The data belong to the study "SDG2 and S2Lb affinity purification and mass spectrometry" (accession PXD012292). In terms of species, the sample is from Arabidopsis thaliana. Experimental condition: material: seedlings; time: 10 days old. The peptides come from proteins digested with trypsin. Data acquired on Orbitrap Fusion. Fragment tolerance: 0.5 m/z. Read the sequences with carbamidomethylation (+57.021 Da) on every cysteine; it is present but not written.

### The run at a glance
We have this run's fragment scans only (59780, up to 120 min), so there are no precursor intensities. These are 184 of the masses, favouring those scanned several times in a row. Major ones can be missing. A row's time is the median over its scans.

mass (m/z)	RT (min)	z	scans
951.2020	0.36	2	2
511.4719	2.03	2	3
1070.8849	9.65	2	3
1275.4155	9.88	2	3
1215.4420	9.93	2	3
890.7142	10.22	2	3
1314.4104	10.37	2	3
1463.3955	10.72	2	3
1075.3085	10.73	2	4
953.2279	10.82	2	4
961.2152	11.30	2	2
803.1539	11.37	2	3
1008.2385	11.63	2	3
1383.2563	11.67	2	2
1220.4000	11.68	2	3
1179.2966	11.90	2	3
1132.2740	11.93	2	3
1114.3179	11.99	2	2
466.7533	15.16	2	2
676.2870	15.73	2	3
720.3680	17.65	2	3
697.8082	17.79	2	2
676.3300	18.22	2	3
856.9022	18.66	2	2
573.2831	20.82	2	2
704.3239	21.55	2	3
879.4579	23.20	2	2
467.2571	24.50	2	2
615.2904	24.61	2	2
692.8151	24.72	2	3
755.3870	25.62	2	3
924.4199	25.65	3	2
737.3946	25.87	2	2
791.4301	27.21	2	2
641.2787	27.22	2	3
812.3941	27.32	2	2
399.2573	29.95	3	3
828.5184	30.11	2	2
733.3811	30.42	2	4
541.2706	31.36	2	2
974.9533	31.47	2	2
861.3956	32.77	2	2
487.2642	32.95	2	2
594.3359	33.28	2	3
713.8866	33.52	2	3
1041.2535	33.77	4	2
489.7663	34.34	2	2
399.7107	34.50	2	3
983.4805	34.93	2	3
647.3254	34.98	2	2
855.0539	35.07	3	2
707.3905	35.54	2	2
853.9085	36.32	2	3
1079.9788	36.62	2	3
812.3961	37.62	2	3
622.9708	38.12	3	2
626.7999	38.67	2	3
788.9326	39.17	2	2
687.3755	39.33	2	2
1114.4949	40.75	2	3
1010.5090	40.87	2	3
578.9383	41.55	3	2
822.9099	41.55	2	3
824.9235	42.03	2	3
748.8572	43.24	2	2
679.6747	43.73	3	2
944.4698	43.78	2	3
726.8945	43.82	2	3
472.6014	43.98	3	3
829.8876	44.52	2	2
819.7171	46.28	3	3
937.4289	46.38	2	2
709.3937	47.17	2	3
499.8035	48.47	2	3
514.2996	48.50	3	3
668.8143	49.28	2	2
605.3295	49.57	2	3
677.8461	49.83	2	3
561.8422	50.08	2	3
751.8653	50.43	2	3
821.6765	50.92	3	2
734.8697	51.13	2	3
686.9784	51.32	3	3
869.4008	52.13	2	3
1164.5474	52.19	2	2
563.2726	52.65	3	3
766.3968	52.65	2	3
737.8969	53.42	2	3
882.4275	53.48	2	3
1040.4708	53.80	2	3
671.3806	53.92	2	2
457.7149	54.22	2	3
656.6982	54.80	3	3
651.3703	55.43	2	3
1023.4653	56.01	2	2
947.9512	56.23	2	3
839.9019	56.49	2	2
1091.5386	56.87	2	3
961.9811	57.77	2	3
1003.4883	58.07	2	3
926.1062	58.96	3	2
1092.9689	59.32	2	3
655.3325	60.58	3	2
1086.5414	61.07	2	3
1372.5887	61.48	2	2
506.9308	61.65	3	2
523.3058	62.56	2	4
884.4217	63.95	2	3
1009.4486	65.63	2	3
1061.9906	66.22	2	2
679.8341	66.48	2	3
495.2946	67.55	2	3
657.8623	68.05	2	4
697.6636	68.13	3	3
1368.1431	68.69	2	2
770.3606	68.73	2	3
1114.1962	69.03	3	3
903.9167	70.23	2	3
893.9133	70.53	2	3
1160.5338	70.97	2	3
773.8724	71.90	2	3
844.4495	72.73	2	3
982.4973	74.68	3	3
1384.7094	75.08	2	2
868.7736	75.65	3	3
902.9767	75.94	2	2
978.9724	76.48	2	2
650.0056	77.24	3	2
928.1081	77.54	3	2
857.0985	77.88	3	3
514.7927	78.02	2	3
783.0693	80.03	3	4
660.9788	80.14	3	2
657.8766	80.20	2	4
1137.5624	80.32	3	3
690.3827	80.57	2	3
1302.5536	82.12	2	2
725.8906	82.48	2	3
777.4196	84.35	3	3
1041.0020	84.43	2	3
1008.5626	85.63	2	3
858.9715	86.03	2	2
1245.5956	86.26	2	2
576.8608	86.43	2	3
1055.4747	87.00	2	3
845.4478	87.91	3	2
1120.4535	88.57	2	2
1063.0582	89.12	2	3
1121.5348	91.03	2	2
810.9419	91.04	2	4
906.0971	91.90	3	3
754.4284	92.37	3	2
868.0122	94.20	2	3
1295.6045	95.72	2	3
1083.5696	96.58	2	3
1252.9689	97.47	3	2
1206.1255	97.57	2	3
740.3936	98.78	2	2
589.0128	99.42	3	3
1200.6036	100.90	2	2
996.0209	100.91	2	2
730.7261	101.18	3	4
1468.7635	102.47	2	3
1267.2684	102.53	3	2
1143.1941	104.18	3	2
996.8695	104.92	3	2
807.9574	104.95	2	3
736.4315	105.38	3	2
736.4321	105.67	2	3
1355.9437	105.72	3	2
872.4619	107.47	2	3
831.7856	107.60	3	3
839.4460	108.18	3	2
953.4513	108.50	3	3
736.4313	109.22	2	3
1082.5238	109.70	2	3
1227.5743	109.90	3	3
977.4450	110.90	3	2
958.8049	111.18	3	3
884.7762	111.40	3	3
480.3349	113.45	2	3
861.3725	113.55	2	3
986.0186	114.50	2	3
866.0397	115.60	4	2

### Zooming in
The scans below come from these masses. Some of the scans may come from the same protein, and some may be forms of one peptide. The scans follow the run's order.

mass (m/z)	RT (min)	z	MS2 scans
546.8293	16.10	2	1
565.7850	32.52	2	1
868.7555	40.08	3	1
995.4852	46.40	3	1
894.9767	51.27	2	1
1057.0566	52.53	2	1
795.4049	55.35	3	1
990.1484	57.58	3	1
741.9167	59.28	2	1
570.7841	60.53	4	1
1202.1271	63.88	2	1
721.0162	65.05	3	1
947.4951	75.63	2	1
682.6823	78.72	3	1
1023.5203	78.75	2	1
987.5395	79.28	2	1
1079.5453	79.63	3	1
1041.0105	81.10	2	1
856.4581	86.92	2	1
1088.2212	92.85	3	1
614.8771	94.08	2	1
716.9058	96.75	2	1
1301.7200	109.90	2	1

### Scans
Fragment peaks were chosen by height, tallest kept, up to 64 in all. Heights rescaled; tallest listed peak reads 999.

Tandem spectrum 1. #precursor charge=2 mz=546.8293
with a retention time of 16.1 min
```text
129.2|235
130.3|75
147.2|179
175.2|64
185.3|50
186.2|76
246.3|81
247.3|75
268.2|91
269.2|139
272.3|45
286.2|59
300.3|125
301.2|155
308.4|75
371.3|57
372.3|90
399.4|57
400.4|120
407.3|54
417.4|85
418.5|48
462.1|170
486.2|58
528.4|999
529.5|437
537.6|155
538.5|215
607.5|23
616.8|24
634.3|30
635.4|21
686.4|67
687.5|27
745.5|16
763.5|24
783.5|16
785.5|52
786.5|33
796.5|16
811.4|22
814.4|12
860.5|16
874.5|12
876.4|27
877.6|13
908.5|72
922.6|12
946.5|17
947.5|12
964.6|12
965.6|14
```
Fragment annotation: y1 +K = 147.2 | y4 +PNK = 486.2 | y7 +VVT = 785.5 | y8²⁺ +H = 462.1 | b3 +GIH = 308.4 | b4 +V = 407.3 | b6 +VT = 607.5 | y1-H2O = 129.2 | y3-H2O = 371.3 | y3-NH3 = 372.3 | parent-H2O²⁺ = 537.6 | y7 iso1 = 786.5
Suggested sequence: GIHVVTPNKK (0.98)

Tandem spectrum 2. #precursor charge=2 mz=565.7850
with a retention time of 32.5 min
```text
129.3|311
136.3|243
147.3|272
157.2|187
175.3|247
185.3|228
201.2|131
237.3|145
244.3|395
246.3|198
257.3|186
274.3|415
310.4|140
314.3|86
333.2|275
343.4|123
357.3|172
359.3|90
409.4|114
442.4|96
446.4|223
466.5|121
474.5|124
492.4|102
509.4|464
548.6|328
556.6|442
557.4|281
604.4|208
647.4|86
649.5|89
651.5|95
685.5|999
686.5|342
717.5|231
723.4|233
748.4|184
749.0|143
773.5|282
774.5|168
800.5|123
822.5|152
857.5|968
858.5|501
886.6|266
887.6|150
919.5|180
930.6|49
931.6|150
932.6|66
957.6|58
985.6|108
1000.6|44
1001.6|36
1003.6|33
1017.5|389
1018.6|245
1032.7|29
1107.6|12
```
Fragment annotation: y1 +R = 175.3 | y4 +SVL = 474.5 | y6 +PN = 685.5 | y6²⁺ = 343.4 | y7 +D = 800.5 | y8 +G = 857.5 | y9 +C = 1017.5 | y9²⁺ = 509.4 | b2 +IC = 274.3 | b4 +GD = 446.4 | y1-H2O = 157.2 | y9-NH3 = 1000.6 | a2 = 246.3 | parent-H2O²⁺ = 556.6 | y6 iso1 = 686.5 | y8 iso1 = 858.5 | y9 iso1 = 1018.6
Suggested sequence: ICGDPNSVLR (0.90)

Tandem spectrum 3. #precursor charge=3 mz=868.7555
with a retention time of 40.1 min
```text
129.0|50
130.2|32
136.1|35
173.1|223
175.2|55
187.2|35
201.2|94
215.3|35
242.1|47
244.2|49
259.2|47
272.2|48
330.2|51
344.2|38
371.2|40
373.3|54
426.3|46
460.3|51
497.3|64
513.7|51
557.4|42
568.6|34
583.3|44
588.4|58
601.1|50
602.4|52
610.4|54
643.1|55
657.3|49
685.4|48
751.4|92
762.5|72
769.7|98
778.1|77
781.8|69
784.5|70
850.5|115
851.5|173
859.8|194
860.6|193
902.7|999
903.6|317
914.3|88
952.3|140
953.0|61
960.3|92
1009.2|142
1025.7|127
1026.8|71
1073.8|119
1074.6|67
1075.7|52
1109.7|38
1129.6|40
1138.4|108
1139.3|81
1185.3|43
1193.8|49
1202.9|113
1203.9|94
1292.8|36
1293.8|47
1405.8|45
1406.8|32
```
Fragment annotation: y3 +PEK = 373.3 | y3²⁺ = 187.2 | y4 +S = 460.3 | y6²⁺ +VK = 344.2 | y14 = 1405.8 | y18²⁺ = 902.7 | y19²⁺ +V = 952.3 | y21²⁺ +EN = 1073.8 | y22²⁺ +E = 1138.4 | y23²⁺ +E = 1202.9 | b2 +SI = 201.2 | b3 +E = 330.2 | y1-H2O = 129.0 | y2-NH3 = 259.2 | a2 = 173.1 | y20²⁺ or b20²⁺ = 1009.2 | y14 iso1 = 1406.8
Suggested sequence: SIEEENVPTTVDSGAADTTVKSPEK (0.99)

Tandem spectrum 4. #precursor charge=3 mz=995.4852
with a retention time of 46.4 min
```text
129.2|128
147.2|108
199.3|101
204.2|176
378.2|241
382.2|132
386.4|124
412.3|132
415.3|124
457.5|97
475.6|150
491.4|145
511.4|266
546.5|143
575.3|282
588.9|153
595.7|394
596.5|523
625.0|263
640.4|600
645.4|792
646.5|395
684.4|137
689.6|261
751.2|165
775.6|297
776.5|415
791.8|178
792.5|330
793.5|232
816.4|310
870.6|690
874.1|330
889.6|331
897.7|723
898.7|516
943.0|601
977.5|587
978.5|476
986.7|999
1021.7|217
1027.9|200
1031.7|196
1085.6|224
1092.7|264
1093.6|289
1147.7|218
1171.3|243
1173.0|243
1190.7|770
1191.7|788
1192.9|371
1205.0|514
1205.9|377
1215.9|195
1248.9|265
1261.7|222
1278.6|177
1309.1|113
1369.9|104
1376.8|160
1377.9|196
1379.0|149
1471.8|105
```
Fragment annotation: y1 +K = 147.2 | y3 +CA = 378.2 | y4 +L = 491.4 | y6 +PG = 645.4 | y7 +M(+15.99) = 792.5 | y10 +TSL = 1093.6 | y11 +P = 1190.7 | y12 +A = 1261.7 | y13 +D = 1376.8 | y24²⁺ = 1173.0 | b4 = 415.3 | b6 +PQ = 640.4 | b10 = 1021.7 | b10²⁺ = 511.4 | b11 +A = 1092.7 | b12²⁺ +G = 575.3 | b13²⁺ +V = 625.0 | b14²⁺ +E = 689.6 | b19²⁺ = 897.7 | y1-H2O = 129.2 | b22-H2O²⁺ = 1031.7 | y6 iso1 = 646.5
Suggested sequence: SRGNPQPVNAAGVESGSDAPTSLM(+15.99)PGLCAK (0.90)

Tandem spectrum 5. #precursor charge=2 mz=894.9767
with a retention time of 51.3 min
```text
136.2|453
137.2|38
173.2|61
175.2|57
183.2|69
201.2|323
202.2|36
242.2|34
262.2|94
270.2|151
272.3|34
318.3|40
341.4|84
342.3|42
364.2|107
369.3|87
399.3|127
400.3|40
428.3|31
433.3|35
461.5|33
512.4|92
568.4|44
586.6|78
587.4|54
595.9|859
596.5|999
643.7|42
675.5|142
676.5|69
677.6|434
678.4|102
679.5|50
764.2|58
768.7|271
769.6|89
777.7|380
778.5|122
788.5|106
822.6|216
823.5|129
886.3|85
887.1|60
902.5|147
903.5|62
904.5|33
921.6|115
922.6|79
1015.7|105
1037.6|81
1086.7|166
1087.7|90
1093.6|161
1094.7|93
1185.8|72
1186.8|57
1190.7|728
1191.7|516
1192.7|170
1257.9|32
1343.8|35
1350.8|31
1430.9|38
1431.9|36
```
Fragment annotation: y1 +R = 175.2 | y2 +S = 262.2 | y7 = 788.5 | y8 +N = 902.5 | y9 +I = 1015.7 | y10 +A = 1086.7 | y11 +V = 1185.8 | y13 +SA = 1343.8 | y14 +S = 1430.9 | b3-H2O = 242.2 | b4-H2O = 341.4 | b5-H2O = 428.3 | a8 = 675.5 | parent-H2O²⁺ = 886.3 | y8 iso1 = 903.5 | y10 iso1 = 1087.7 | y11 iso1 = 1186.8 | y14 iso1 = 1431.9
Suggested sequence: SATVSSAVAINPTQISSR (0.90)

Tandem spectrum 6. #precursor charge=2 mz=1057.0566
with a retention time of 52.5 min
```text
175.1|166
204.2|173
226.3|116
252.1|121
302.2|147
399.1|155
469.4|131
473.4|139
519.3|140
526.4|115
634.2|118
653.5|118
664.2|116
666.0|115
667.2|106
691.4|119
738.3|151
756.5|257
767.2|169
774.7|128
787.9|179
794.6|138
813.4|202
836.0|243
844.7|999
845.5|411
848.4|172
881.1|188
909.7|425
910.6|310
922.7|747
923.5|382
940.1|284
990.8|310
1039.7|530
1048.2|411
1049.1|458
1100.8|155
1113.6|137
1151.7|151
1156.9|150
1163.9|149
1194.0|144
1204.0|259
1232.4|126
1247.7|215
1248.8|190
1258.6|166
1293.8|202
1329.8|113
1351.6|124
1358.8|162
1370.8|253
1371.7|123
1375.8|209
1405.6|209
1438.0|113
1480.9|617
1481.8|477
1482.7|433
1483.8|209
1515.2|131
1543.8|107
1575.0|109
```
Fragment annotation: y5 = 473.4 | y8 +PSV = 756.5 | y10 +SM(+15.99) = 990.8 | y13 +GVT = 1247.7 | y14 +Q = 1375.8 | y16 +QA = 1575.0 | y16²⁺ = 787.9 | y19²⁺ +PAT = 922.7 | a14 = 1329.8 | parent-H2O²⁺ = 1048.2 | y13 iso1 = 1248.8
Suggested sequence: GVLPATQAQGVTSM(+15.99)PSVAAGVR (0.90)

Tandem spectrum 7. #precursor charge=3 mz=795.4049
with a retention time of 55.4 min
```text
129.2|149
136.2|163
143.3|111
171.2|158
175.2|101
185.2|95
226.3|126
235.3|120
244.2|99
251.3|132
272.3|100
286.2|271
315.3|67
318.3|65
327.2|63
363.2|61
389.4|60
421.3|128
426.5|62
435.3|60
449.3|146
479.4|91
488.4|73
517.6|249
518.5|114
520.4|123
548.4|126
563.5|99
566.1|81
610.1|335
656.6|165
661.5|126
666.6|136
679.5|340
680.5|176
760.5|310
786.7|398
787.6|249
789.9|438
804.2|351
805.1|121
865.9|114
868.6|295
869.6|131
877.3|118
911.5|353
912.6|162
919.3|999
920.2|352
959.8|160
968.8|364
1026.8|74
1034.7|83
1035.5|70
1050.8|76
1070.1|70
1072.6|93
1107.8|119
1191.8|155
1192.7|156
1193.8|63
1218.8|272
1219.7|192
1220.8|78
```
Fragment annotation: y1 +R = 175.2 | y2 +P = 272.3 | y6 = 656.6 | y9 +SYK = 1034.7 | y11 +PS = 1218.8 | y11²⁺ = 610.1 | y12²⁺ +L = 666.6 | y14²⁺ +ST = 760.5 | y15²⁺ +S = 804.2 | y16²⁺ +E = 868.6 | y17²⁺ +T = 919.3 | y18²⁺ +V = 968.8 | y20²⁺ +DY = 1107.8 | b2 +GL = 171.2 | b3 +D = 286.2 | b4 +Y = 449.3 | b5 +V = 548.4 | y18-H2O²⁺ = 959.8 | a2 = 143.3 | a4 = 421.3 | a5 = 520.4 | parent-H2O³⁺ = 789.9 | imm. Y = 136.2 | y11 iso1 = 1219.7
Suggested sequence: GLDYVTESSTLPSSYKPTSVPR (0.99)

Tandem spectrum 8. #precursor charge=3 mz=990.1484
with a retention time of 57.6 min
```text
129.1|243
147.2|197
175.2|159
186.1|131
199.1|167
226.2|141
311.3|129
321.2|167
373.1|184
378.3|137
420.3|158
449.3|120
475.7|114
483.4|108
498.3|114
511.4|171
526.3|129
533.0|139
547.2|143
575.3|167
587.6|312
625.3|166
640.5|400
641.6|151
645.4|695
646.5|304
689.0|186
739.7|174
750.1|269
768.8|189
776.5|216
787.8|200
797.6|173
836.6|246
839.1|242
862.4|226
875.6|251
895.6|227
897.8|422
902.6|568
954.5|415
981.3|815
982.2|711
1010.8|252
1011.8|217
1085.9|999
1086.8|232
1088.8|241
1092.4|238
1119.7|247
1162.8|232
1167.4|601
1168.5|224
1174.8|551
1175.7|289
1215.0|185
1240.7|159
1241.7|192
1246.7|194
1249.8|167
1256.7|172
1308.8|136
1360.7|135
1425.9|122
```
Relative to scan 4, this peptide measures about 16.01 Da lighter. Recurring here: scan 4's b6, b10²⁺, b12²⁺, b13²⁺, b19²⁺, y1, y3 and y6. Moved by the same mass: scan 4's y7 to 776.5, y11 to 1174.8, y13 to 1360.7.
Fragment annotation: y1 +K = 147.2 | y3 +CA = 378.3 | y6 +PGL = 645.4 | y7 +M = 776.5 | y11 = 1174.8 | y13 +DA = 1360.7 | b6 = 640.5 | b8 +PV = 836.6 | b10²⁺ +NA = 511.4 | b11²⁺ +A = 547.2 | b12²⁺ +G = 575.3 | b13²⁺ +V = 625.3 | b18²⁺ = 862.4 | b19²⁺ +A = 897.8 | b24²⁺ = 1162.8 | y1-H2O = 129.1 | b2-H2O = 226.2 | b6 iso1 = 641.6 | y6 iso1 = 646.5 | y11 iso1 = 1175.7
Suggested sequence: SRGNPQPVNAAGVESGSDAPTSLMPGLCAK (0.99)

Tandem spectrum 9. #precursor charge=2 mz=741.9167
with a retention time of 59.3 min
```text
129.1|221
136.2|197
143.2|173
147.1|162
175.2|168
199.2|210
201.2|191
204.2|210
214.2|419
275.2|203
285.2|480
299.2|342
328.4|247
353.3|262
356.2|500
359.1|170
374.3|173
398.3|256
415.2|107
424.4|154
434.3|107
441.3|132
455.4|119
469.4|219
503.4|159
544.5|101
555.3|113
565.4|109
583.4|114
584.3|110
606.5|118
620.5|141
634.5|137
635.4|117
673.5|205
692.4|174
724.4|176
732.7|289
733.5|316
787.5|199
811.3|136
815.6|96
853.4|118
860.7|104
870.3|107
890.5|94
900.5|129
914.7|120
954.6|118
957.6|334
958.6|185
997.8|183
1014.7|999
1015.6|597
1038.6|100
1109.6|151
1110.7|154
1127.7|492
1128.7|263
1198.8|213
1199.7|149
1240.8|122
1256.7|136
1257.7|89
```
Fragment annotation: y1 +K = 147.1 | y2 +G = 204.2 | y3 +A = 275.2 | y4 +V = 374.3 | y5 +E = 503.4 | y7 +GL = 673.5 | y8 +N = 787.5 | y9 +L = 900.5 | y10 +G = 957.6 | y11 +G = 1014.7 | y12 +L = 1127.7 | y13 +A = 1198.8 | b2 +AA = 143.2 | b3 +A = 214.2 | b4 +A = 285.2 | b5 +A = 356.2 | b6 +L = 469.4 | b8 +GG = 583.4 | b13 = 1109.6 | y1-H2O = 129.1 | y12-NH3 = 1110.7 | b8-H2O = 565.4 | a5 = 328.4 | a6 = 441.3 | y10 iso1 = 958.6 | y11 iso1 = 1015.6 | y12 iso1 = 1128.7 | y13 iso1 = 1199.7
Suggested sequence: AAAAALGGLNGLEVAGK (0.99)

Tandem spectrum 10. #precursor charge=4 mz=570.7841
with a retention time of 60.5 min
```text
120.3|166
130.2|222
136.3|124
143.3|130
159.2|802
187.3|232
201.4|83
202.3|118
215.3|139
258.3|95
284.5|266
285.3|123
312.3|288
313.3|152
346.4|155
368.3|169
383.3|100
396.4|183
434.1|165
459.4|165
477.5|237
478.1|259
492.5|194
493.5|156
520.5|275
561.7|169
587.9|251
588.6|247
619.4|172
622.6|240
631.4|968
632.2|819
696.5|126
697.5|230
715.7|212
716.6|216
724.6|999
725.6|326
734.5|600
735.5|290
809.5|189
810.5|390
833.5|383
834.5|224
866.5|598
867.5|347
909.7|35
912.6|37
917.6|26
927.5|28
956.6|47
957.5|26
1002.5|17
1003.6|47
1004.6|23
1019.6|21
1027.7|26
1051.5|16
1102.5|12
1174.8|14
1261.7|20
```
Fragment annotation: y3 +GNR = 346.4 | y4 +L = 459.4 | y7 +PFY = 866.5 | y7²⁺ = 434.1 | y8 +H = 1003.6 | y10 +GN = 1174.8 | y11 +S = 1261.7 | y11²⁺ = 631.4 | y12²⁺ +W = 724.6 | b2 +KE = 258.3 | b4 +YV = 520.5 | b5 +V = 619.4 | b6 +D = 734.5 | b7 +V = 833.5 | b8 +W = 1019.6 | y10²⁺ or y15³⁺ = 587.9 | y11-H2O²⁺ or y5 = 622.6 | imm. Y = 136.3 | imm. W = 159.2 | b6 iso1 = 735.5 | b7 iso1 = 834.5 | y7 iso1 = 867.5 | y8 iso1 = 1004.6
Suggested sequence: KEYVVDVWSGNHPFYLGNR (0.99)

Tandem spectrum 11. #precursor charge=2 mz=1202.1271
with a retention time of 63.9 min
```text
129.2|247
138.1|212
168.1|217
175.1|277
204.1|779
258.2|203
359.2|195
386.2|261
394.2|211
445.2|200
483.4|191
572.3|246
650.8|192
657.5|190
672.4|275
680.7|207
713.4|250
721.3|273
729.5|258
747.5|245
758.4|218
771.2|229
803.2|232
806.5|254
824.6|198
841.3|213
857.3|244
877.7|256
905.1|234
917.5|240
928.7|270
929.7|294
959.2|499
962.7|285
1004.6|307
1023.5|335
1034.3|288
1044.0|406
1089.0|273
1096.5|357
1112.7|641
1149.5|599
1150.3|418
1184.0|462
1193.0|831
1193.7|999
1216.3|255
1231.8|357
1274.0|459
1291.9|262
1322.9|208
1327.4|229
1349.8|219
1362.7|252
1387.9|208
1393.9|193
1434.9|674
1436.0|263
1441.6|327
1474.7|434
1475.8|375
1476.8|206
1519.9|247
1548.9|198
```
Fragment annotation: y6 = 747.5 | y8 +SQ = 962.7 | y11 +SLE = 1291.9 | y12 +A = 1362.7 | y13 +L = 1475.8 | y17²⁺ = 959.2 | b7 = 857.3 | b8 +A = 928.7 | b10 +LA = 1112.7 | b13 +SLE = 1441.6 | y1-H2O = 129.2 | a5 = 572.3 | y6-H2O or y13-H2O²⁺ = 729.5 | b9-H2O or y18²⁺ = 1023.5 | parent-H2O²⁺ = 1193.0 | y13 iso1 = 1476.8
Suggested sequence: VEEELKEALASLESQKEETIK (0.90)

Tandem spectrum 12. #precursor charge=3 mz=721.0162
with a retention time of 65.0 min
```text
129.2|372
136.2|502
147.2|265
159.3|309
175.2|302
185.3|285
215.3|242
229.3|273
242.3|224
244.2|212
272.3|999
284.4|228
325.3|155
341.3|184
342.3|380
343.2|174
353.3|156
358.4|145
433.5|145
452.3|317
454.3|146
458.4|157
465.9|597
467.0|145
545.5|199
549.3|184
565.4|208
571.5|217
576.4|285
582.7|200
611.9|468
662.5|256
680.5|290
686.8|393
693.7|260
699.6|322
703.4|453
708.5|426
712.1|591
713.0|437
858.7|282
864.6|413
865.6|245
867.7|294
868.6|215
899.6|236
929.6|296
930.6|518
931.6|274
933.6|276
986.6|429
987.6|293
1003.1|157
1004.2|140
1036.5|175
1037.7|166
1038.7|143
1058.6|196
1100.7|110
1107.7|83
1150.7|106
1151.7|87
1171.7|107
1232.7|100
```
Fragment annotation: y1 +R = 175.2 | y2 +P = 272.3 | y4 +AD = 458.4 | y5 +S = 545.5 | y6 +Y = 708.5 | y8 +GV = 864.6 | b3 +SHQ = 353.3 | b5²⁺ +LT = 284.4 | b6 +I = 680.5 | b5-H2O = 549.3 | b6-H2O = 662.5 | b10-H2O²⁺ = 582.7 | a3 = 325.3 | imm. Y = 136.2 | imm. W = 159.3 | y8 iso1 = 865.6
Suggested sequence: SHQLTIWTDVDGVYSADPR as its M+1 isotope (0.99)

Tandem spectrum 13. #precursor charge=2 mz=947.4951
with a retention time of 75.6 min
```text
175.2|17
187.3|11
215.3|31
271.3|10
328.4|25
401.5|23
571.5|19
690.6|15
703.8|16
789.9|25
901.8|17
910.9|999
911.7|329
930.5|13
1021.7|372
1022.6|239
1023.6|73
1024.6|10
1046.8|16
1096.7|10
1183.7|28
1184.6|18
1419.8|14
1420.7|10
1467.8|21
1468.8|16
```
Fragment annotation: y10 = 1183.7 | y13 +GNI = 1467.8 | b2 +TL = 215.3 | b3 +L = 328.4 | a2 = 187.3 | y10 iso1 = 1184.6 | y13 iso1 = 1468.8
Suggested sequence: TLLVGNISSNVEDYELK (0.90)

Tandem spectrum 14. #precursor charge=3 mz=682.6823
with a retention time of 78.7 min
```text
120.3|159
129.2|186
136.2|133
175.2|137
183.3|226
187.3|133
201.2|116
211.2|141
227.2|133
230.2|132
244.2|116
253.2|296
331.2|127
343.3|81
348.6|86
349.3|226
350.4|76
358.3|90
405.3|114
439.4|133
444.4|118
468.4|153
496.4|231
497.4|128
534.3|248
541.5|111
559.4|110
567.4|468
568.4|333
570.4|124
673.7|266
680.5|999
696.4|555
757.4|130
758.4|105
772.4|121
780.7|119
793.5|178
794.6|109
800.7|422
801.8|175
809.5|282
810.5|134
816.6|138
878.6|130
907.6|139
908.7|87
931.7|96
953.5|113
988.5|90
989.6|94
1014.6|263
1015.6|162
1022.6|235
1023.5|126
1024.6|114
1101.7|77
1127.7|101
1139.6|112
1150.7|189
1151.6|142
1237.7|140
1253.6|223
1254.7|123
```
Fragment annotation: y3 +TTK = 349.3 | y3²⁺ = 175.2 | y4 +F = 496.4 | y5 +A = 567.4 | y6 +I = 680.5 | y7 +I = 793.5 | y8 +N = 907.6 | y9 +D = 1022.6 | y11 +GA = 1150.7 | y12 +S = 1237.7 | b2 +DH = 253.2 | b6 = 696.4 | b7 +L = 809.5 | b7²⁺ = 405.3 | b9 +SG = 953.5 | b11 +AD = 1139.6 | b11²⁺ = 570.4 | b12 +N = 1253.6 | y2-H2O = 230.2 | y3-H2O = 331.2 | b9-H2O²⁺ = 468.4 | imm. F = 120.3 | y3 iso1 = 350.4 | y7 iso1 = 794.6 | b7 iso1 = 810.5 | y8 iso1 = 908.7 | y9 iso1 = 1023.5 | y11 iso1 = 1151.6 | b12 iso1 = 1254.7
Suggested sequence: DHPFAQLSGADNIIAFTTK (0.99)

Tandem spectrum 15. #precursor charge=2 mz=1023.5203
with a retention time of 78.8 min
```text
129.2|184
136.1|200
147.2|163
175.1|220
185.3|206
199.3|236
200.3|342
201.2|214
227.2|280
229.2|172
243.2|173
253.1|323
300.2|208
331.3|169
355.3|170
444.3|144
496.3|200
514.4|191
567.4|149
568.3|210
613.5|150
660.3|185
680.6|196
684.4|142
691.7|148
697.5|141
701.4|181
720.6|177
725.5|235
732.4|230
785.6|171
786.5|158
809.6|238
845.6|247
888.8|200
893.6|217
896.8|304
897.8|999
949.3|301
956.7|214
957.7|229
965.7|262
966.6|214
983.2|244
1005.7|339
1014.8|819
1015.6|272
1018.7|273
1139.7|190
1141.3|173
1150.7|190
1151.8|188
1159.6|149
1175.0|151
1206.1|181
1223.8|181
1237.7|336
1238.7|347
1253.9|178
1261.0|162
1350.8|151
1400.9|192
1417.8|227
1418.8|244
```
The same neutral mass as scan 14, in a different charge state and at about the same time. The peaks in common include that scan's b2, b7, b11, y4, y5, y6, y11 and y12.
Fragment annotation: y1 +K = 147.2 | y4 +FTT = 496.3 | y5 +A = 567.4 | y6 +I = 680.6 | y11 = 1150.7 | y12 +S = 1237.7 | y13 +L = 1350.8 | y17²⁺ = 897.8 | b2 +DH = 253.1 | b5 +PFA = 568.3 | b7 +QL = 809.6 | b8 +S = 896.8 | b11 +GAD = 1139.7 | y1-H2O = 129.2 | y3-H2O = 331.3 | y9-NH3 = 1005.7 | parent-H2O²⁺ = 1014.8
Suggested sequence: DHPFAQLSGADNIIAFTTK (0.99)

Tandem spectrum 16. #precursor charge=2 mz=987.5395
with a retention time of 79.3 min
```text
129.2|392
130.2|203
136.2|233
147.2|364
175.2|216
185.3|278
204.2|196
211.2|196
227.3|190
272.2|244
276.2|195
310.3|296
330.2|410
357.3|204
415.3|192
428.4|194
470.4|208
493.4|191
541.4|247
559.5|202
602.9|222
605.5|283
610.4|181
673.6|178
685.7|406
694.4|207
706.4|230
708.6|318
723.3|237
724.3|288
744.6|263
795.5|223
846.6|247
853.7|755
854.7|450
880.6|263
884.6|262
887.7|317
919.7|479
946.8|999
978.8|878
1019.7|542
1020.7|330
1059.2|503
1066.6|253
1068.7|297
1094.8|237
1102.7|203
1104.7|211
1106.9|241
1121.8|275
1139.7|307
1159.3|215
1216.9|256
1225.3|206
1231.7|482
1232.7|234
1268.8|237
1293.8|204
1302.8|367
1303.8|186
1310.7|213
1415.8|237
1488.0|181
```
Fragment annotation: y1 +K = 147.2 | y2 +Y = 310.3 | y6 = 706.4 | y7 +F = 853.7 | y9 +QL = 1094.8 | y10 +H = 1231.7 | y11 +A = 1302.8 | y12 +I = 1415.8 | y12²⁺ = 708.6 | b6 = 559.5 | b9 +IAH = 880.6 | b11 +QL = 1121.8 | b12 +F = 1268.8 | y1-H2O = 129.2 | b2-H2O = 185.3 | b4-H2O = 357.3 | b5-H2O = 470.4 | b6-H2O = 541.4 | b11-NH3 = 1104.7 | a2 = 175.2 | a3 = 276.2 | parent-H2O²⁺ = 978.8 | imm. Y = 136.2 | y7 iso1 = 854.7 | y10 iso1 = 1232.7 | y11 iso1 = 1303.8
Suggested sequence: TTTALAIAHQLFGPELYK (0.90)

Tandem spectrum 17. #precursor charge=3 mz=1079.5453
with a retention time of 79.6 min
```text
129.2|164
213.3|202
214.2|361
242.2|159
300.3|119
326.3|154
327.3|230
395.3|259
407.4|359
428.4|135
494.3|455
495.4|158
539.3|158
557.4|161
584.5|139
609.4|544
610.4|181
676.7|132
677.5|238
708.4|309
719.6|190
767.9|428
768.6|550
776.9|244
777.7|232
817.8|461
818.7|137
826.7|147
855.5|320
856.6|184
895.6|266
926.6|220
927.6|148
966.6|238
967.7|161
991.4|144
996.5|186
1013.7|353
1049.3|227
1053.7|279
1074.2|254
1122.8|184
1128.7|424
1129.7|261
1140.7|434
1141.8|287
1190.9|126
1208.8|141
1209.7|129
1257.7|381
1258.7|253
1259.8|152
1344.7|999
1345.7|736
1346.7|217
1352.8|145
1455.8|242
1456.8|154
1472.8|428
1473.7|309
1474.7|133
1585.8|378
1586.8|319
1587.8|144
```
Fragment annotation: y3 +PYK = 407.4 | y4 +S = 494.3 | y5 +D = 609.4 | y6 +V = 708.4 | y7 +F = 855.5 | y8 +A = 926.6 | y9 +S = 1013.7 | y10 +D = 1128.7 | y11 +E = 1257.7 | y12 +S = 1344.7 | y13 +Q = 1472.8 | y14 +L = 1585.8 | y19²⁺ = 1049.3 | b2 +VN = 214.2 | b3 +I = 327.3 | b4 +T = 428.4 | b5 +E = 557.4 | b8 +KPI = 895.6 | b9 +A = 966.6 | b10 +S = 1053.7 | b11 +S = 1140.7 | b13 +PD = 1352.8 | b15²⁺ +LS = 776.9 | b16²⁺ +V = 826.7 | y1-H2O = 129.2 | y9-NH3 = 996.5 | b11-H2O = 1122.8 | b16-H2O²⁺ = 817.8 | y4 iso1 = 495.4 | y5 iso1 = 610.4 | y7 iso1 = 856.6 | y8 iso1 = 927.6 | b9 iso1 = 967.7 | y10 iso1 = 1129.7 | b11 iso1 = 1141.8 | y11 iso1 = 1258.7 | y12 iso1 = 1345.7 | y13 iso1 = 1473.7 | y14 iso1 = 1586.8
Suggested sequence: VNITEKPIASSPDLSVLQSEDSAFVDSPYK (0.99)

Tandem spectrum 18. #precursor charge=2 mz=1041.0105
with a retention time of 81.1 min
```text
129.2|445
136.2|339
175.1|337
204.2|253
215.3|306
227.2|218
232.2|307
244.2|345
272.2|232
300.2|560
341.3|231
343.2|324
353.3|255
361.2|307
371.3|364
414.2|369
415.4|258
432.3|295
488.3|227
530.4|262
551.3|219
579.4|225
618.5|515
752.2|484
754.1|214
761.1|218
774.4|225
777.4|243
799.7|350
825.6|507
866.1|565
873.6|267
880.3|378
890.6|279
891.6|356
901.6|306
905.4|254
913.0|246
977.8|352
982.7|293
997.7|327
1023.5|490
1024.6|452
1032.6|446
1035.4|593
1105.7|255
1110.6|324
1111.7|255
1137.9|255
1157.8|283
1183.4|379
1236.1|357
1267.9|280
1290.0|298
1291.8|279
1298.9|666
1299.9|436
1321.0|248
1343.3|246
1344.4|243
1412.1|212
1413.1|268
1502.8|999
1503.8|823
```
Fragment annotation: y1 +R = 175.1 | y6 = 618.5 | y9 +FLV = 977.8 | y14 = 1502.8 | y14²⁺ = 752.2 | y15²⁺ +F = 825.6 | b4 = 432.3 | b5 +F = 579.4 | b3-H2O = 343.2 | b4-H2O = 414.2 | b8-H2O = 901.6 | a5 = 551.3 | y2 or a2 = 232.2 | y3 or b3 = 361.2 | y14 iso1 = 1503.8
Suggested sequence: CVTAFPDQQGFLVGSIEGR (0.90)

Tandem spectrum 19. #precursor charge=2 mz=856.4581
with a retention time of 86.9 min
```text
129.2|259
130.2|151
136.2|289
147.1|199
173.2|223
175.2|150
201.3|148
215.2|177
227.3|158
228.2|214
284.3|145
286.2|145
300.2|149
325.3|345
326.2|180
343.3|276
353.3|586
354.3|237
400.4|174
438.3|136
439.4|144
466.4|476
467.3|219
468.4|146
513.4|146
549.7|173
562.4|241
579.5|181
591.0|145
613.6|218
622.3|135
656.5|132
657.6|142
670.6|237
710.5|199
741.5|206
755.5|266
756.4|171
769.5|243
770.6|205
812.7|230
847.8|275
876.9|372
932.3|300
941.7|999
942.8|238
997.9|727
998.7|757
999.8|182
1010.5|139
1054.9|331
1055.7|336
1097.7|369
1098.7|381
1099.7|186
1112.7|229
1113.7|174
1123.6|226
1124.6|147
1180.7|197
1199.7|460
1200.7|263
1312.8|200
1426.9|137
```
Fragment annotation: y1 +K = 147.1 | y3 +PV = 343.3 | y6 +GFY = 710.5 | y9 +TML = 1055.7 | y10 +G = 1112.7 | y11 +S = 1199.7 | y12 +L = 1312.8 | y13 +N = 1426.9 | b2 +TA = 173.2 | b3 +L = 286.2 | b4 +N = 400.4 | b5 +L = 513.4 | y1-H2O = 129.2 | y2-H2O = 228.2 | y3-H2O = 325.3 | b8-NH3 = 741.5 | parent-H2O²⁺ = 847.8 | imm. Y = 136.2 | y10 iso1 = 1113.7 | y11 iso1 = 1200.7
Suggested sequence: TALNLSGTMLGFYPVK (0.99)

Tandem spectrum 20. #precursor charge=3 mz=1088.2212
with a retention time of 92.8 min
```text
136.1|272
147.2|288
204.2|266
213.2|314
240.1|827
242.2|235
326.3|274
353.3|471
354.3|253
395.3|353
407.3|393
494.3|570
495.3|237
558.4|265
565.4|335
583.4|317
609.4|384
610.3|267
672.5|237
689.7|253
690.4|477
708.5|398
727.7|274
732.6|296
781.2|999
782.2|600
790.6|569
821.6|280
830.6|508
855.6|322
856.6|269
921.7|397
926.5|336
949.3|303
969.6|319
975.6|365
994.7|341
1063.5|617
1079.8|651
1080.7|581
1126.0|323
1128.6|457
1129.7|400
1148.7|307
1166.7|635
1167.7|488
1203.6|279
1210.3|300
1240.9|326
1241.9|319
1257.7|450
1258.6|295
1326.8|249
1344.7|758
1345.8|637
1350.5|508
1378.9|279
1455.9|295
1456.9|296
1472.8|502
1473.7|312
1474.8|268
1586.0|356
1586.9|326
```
Against scan 17, this peptide measures about 26.03 Da heavier. Recurring here: scan 17's y6, y7, y8, y10, y11, y12, y13 and y14. Moved by the same mass: that scan's b2 to 240.1, b3 to 353.3, b5 to 583.4, b8 to 921.7, b10 to 1079.8.
Fragment annotation: y1 +K = 147.2 | y3 +PY = 407.3 | y3²⁺ = 204.2 | y4 +S = 494.3 | y5 +D = 609.4 | y6 +V = 708.5 | y7 +F = 855.6 | y8 +A = 926.5 | y10 +DS = 1128.6 | y11 +E = 1257.7 | y12 +S = 1344.7 | y13 +Q = 1472.8 | y14 +L = 1586.0 | y27²⁺ = 1455.9 | b2 +(+26.02)-VN = 240.1 | b3 +I = 353.3 | b5 +TE = 583.4 | b8 +KPI = 921.7 | b10 +AS = 1079.8 | b11 +S = 1166.7 | b13 +PD = 1378.9 | b21²⁺ = 1126.0 | y12-H2O = 1326.8 | b9-NH3 = 975.6 | b11-H2O = 1148.7 | b15-H2O²⁺ = 781.2 | b19-H2O²⁺ = 994.7 | imm. Y = 136.1 | y4 iso1 = 495.3 | y10 iso1 = 1129.7 | b11 iso1 = 1167.7 | y11 iso1 = 1258.6 | y12 iso1 = 1345.8 | y13 iso1 = 1473.7 | y14 iso1 = 1586.9
Suggested sequence: (+26.02)-VNITEKPIASSPDLSVLQSEDSAFVDSPYK (0.80)

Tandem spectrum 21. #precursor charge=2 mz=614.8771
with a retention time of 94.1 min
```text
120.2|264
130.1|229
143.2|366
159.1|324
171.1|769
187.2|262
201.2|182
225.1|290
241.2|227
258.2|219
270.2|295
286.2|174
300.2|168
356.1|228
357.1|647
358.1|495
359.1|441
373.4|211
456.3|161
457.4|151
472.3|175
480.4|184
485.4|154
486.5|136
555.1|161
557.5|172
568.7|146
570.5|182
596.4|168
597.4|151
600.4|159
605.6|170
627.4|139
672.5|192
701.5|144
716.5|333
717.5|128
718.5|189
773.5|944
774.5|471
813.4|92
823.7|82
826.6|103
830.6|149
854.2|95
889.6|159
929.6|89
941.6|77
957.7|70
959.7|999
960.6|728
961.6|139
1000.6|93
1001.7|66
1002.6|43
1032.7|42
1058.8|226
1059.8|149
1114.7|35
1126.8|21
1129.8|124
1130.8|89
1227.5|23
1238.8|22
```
Fragment annotation: y3 +LLK = 373.4 | y4 +V = 472.3 | y6 +PF = 716.5 | y7 +G = 773.5 | y8 +W = 959.7 | y8²⁺ = 480.4 | y9 +V = 1058.8 | y10 +A = 1129.8 | b2 +VA = 171.1 | b3 +V = 270.2 | b4 +W = 456.3 | y1-NH3 = 130.1 | a2 = 143.2 | imm. F = 120.2 | imm. W = 159.1 | y6 iso1 = 717.5 | y7 iso1 = 774.5 | y8 iso1 = 960.6 | y9 iso1 = 1059.8 | y10 iso1 = 1130.8
Suggested sequence: VAVWGPFVLLK (0.99)

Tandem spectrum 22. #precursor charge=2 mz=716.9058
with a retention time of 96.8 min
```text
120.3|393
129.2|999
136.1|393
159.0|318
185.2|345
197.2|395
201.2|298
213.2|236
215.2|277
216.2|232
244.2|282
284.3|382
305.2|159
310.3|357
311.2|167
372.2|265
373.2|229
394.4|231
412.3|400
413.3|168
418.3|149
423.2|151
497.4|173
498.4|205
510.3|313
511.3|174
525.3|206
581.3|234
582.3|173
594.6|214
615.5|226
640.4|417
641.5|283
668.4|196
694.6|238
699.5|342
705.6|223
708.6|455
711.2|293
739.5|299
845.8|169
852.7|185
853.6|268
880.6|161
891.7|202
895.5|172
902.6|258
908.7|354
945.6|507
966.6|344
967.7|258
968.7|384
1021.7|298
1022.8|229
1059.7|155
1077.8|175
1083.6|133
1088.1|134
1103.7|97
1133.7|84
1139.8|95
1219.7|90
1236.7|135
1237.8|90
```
Fragment annotation: y2 +KY = 310.3 | y3 +I = 423.2 | y4 +S = 510.3 | y5 +A = 581.3 | y6 +L = 694.6 | y8 +DV = 908.7 | y9 +L = 1021.7 | y11 +SQ = 1236.7 | b2 +(+26.02)-LG = 197.2 | b3 +S = 284.3 | b4 +Q = 412.3 | b5 +L = 525.3 | b6 +D = 640.4 | b7 +V = 739.5 | b8 +L = 852.7 | b4-H2O = 394.4 | a5 = 497.4 | imm. Y = 136.1 | y9 iso1 = 1022.8 | y11 iso1 = 1237.8
Suggested sequence: (+26.02)-LGSQLDVLASIKY (0.90)

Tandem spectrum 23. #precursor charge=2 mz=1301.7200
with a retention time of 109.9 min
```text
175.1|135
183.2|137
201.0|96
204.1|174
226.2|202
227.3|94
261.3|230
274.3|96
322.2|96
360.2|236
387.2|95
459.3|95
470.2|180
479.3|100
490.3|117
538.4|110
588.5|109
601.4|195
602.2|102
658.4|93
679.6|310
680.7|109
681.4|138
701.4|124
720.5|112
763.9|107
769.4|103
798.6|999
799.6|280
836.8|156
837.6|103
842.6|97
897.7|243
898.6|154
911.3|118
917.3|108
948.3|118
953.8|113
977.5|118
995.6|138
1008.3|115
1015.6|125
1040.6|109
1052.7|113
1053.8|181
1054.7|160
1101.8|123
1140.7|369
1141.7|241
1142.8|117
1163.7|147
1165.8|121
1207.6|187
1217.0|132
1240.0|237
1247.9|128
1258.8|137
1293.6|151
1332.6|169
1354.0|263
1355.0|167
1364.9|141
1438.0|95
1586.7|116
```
Fragment annotation: y3 +VNK = 360.2 | y4 +V = 459.3 | y5 +E = 588.5 | y6 +L = 701.4 | y7 +P = 798.6 | y8 +V = 897.7 | y10 +GV = 1053.8 | y11 +S = 1140.7 | y13 +NV = 1354.0 | b7 = 720.5 | b6-H2O = 601.4 | a10 = 995.6 | y2 or b2 = 261.3 | b6-H2O iso1 = 602.2 | y7 iso1 = 799.6 | y8 iso1 = 898.6 | y11 iso1 = 1141.7 | y13 iso1 = 1355.0
Suggested sequence: LFGSTITSTDLLNVSGVVPLEVVNK (0.99)

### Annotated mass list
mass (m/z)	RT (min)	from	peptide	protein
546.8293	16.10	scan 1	GIHVVTPNKK	AKHSDH1
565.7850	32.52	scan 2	ICGDPNSVLR	CID11 (or a close relative)
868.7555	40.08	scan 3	SIEEENVPTTVDSGAADTTVKSPEK	At2g30620
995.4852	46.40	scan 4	SRGNPQPVNAAGVESGSDAPTSLM(+15.99)PGLCAK	Expressed protein (O80503)
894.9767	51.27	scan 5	SATVSSAVAINPTQISSR	RNA binding (RRM/RBD/RNP motifs) family protein (A0A178VWU0)
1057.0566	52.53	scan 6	GVLPATQAQGVTSM(+15.99)PSVAAGVR	Calcium-binding EF hand family protein (A0A654ECX6)
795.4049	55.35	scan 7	GLDYVTESSTLPSSYKPTSVPR	RNA binding (RRM/RBD/RNP motifs) family protein (A0A178VWU0)
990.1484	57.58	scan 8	SRGNPQPVNAAGVESGSDAPTSLMPGLCAK	Expressed protein (O80503)
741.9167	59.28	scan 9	AAAAALGGLNGLEVAGK	ML1
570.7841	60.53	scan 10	KEYVVDVWSGNHPFYLGNR	RPL31
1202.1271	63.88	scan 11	VEEELKEALASLESQKEETIK	PDE334
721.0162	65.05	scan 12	SHQLTIWTDVDGVYSADPR as its M+1 isotope	AKHSDH1
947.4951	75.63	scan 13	TLLVGNISSNVEDYELK	ML1
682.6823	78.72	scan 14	DHPFAQLSGADNIIAFTTK	AKHSDH1
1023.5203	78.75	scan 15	DHPFAQLSGADNIIAFTTK	AKHSDH1
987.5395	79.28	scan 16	TTTALAIAHQLFGPELYK	RFC4
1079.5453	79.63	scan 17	VNITEKPIASSPDLSVLQSEDSAFVDSPYK	Clustered mitochondria protein homolog (A0A7G2EQQ3)
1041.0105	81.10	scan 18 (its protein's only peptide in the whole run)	CVTAFPDQQGFLVGSIEGR	RAE1 (rests on one peptide)
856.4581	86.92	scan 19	TALNLSGTMLGFYPVK	CID11 (or a close relative)
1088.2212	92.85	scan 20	(+26.02)-VNITEKPIASSPDLSVLQSEDSAFVDSPYK (uncertain)	Clustered mitochondria protein homolog (A0A7G2EQQ3), if the peptide is right
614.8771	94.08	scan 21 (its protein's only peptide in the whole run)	VAVWGPFVLLK	At4g29890 (rests on one peptide)
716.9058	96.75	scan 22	(+26.02)-LGSQLDVLASIKY	RPL13AB
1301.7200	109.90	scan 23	LFGSTITSTDLLNVSGVVPLEVVNK	RFC4

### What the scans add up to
- Scans 1, 12, 14 and 15: 3 peptides of Bifunctional aspartokinase/homoserine dehydrogenase 1, chloroplastic (AKHSDH1, Q9SA18). These scans cover residues 302-320, 660-669 and 855-873 of its 911 residues.
- Scans 2 and 19: 2 peptides of Polyadenylate-binding protein-interacting protein 11 (CID11, Q9LPI5). These scans cover residues 204-213 and 227-242 of its 358 residues. Each could also come from a close relative.
- Scans 5 and 7: 2 peptides of RNA binding (RRM/RBD/RNP motifs) family protein (At2g28540, A0A178VWU0). These scans cover residues 327-344 and 745-766 of its 960 residues.
- Scans 9 and 13: 2 peptides of Protein MEI2-like 1 (ML1, Q8W4I9). These scans cover residues 218-234 and 350-366 of its 915 residues.
- Scans 16 and 23: 2 peptides of Replication factor C subunit 4 (RFC4, Q93ZX1). These scans cover residues 56-73 and 223-247 of its 339 residues.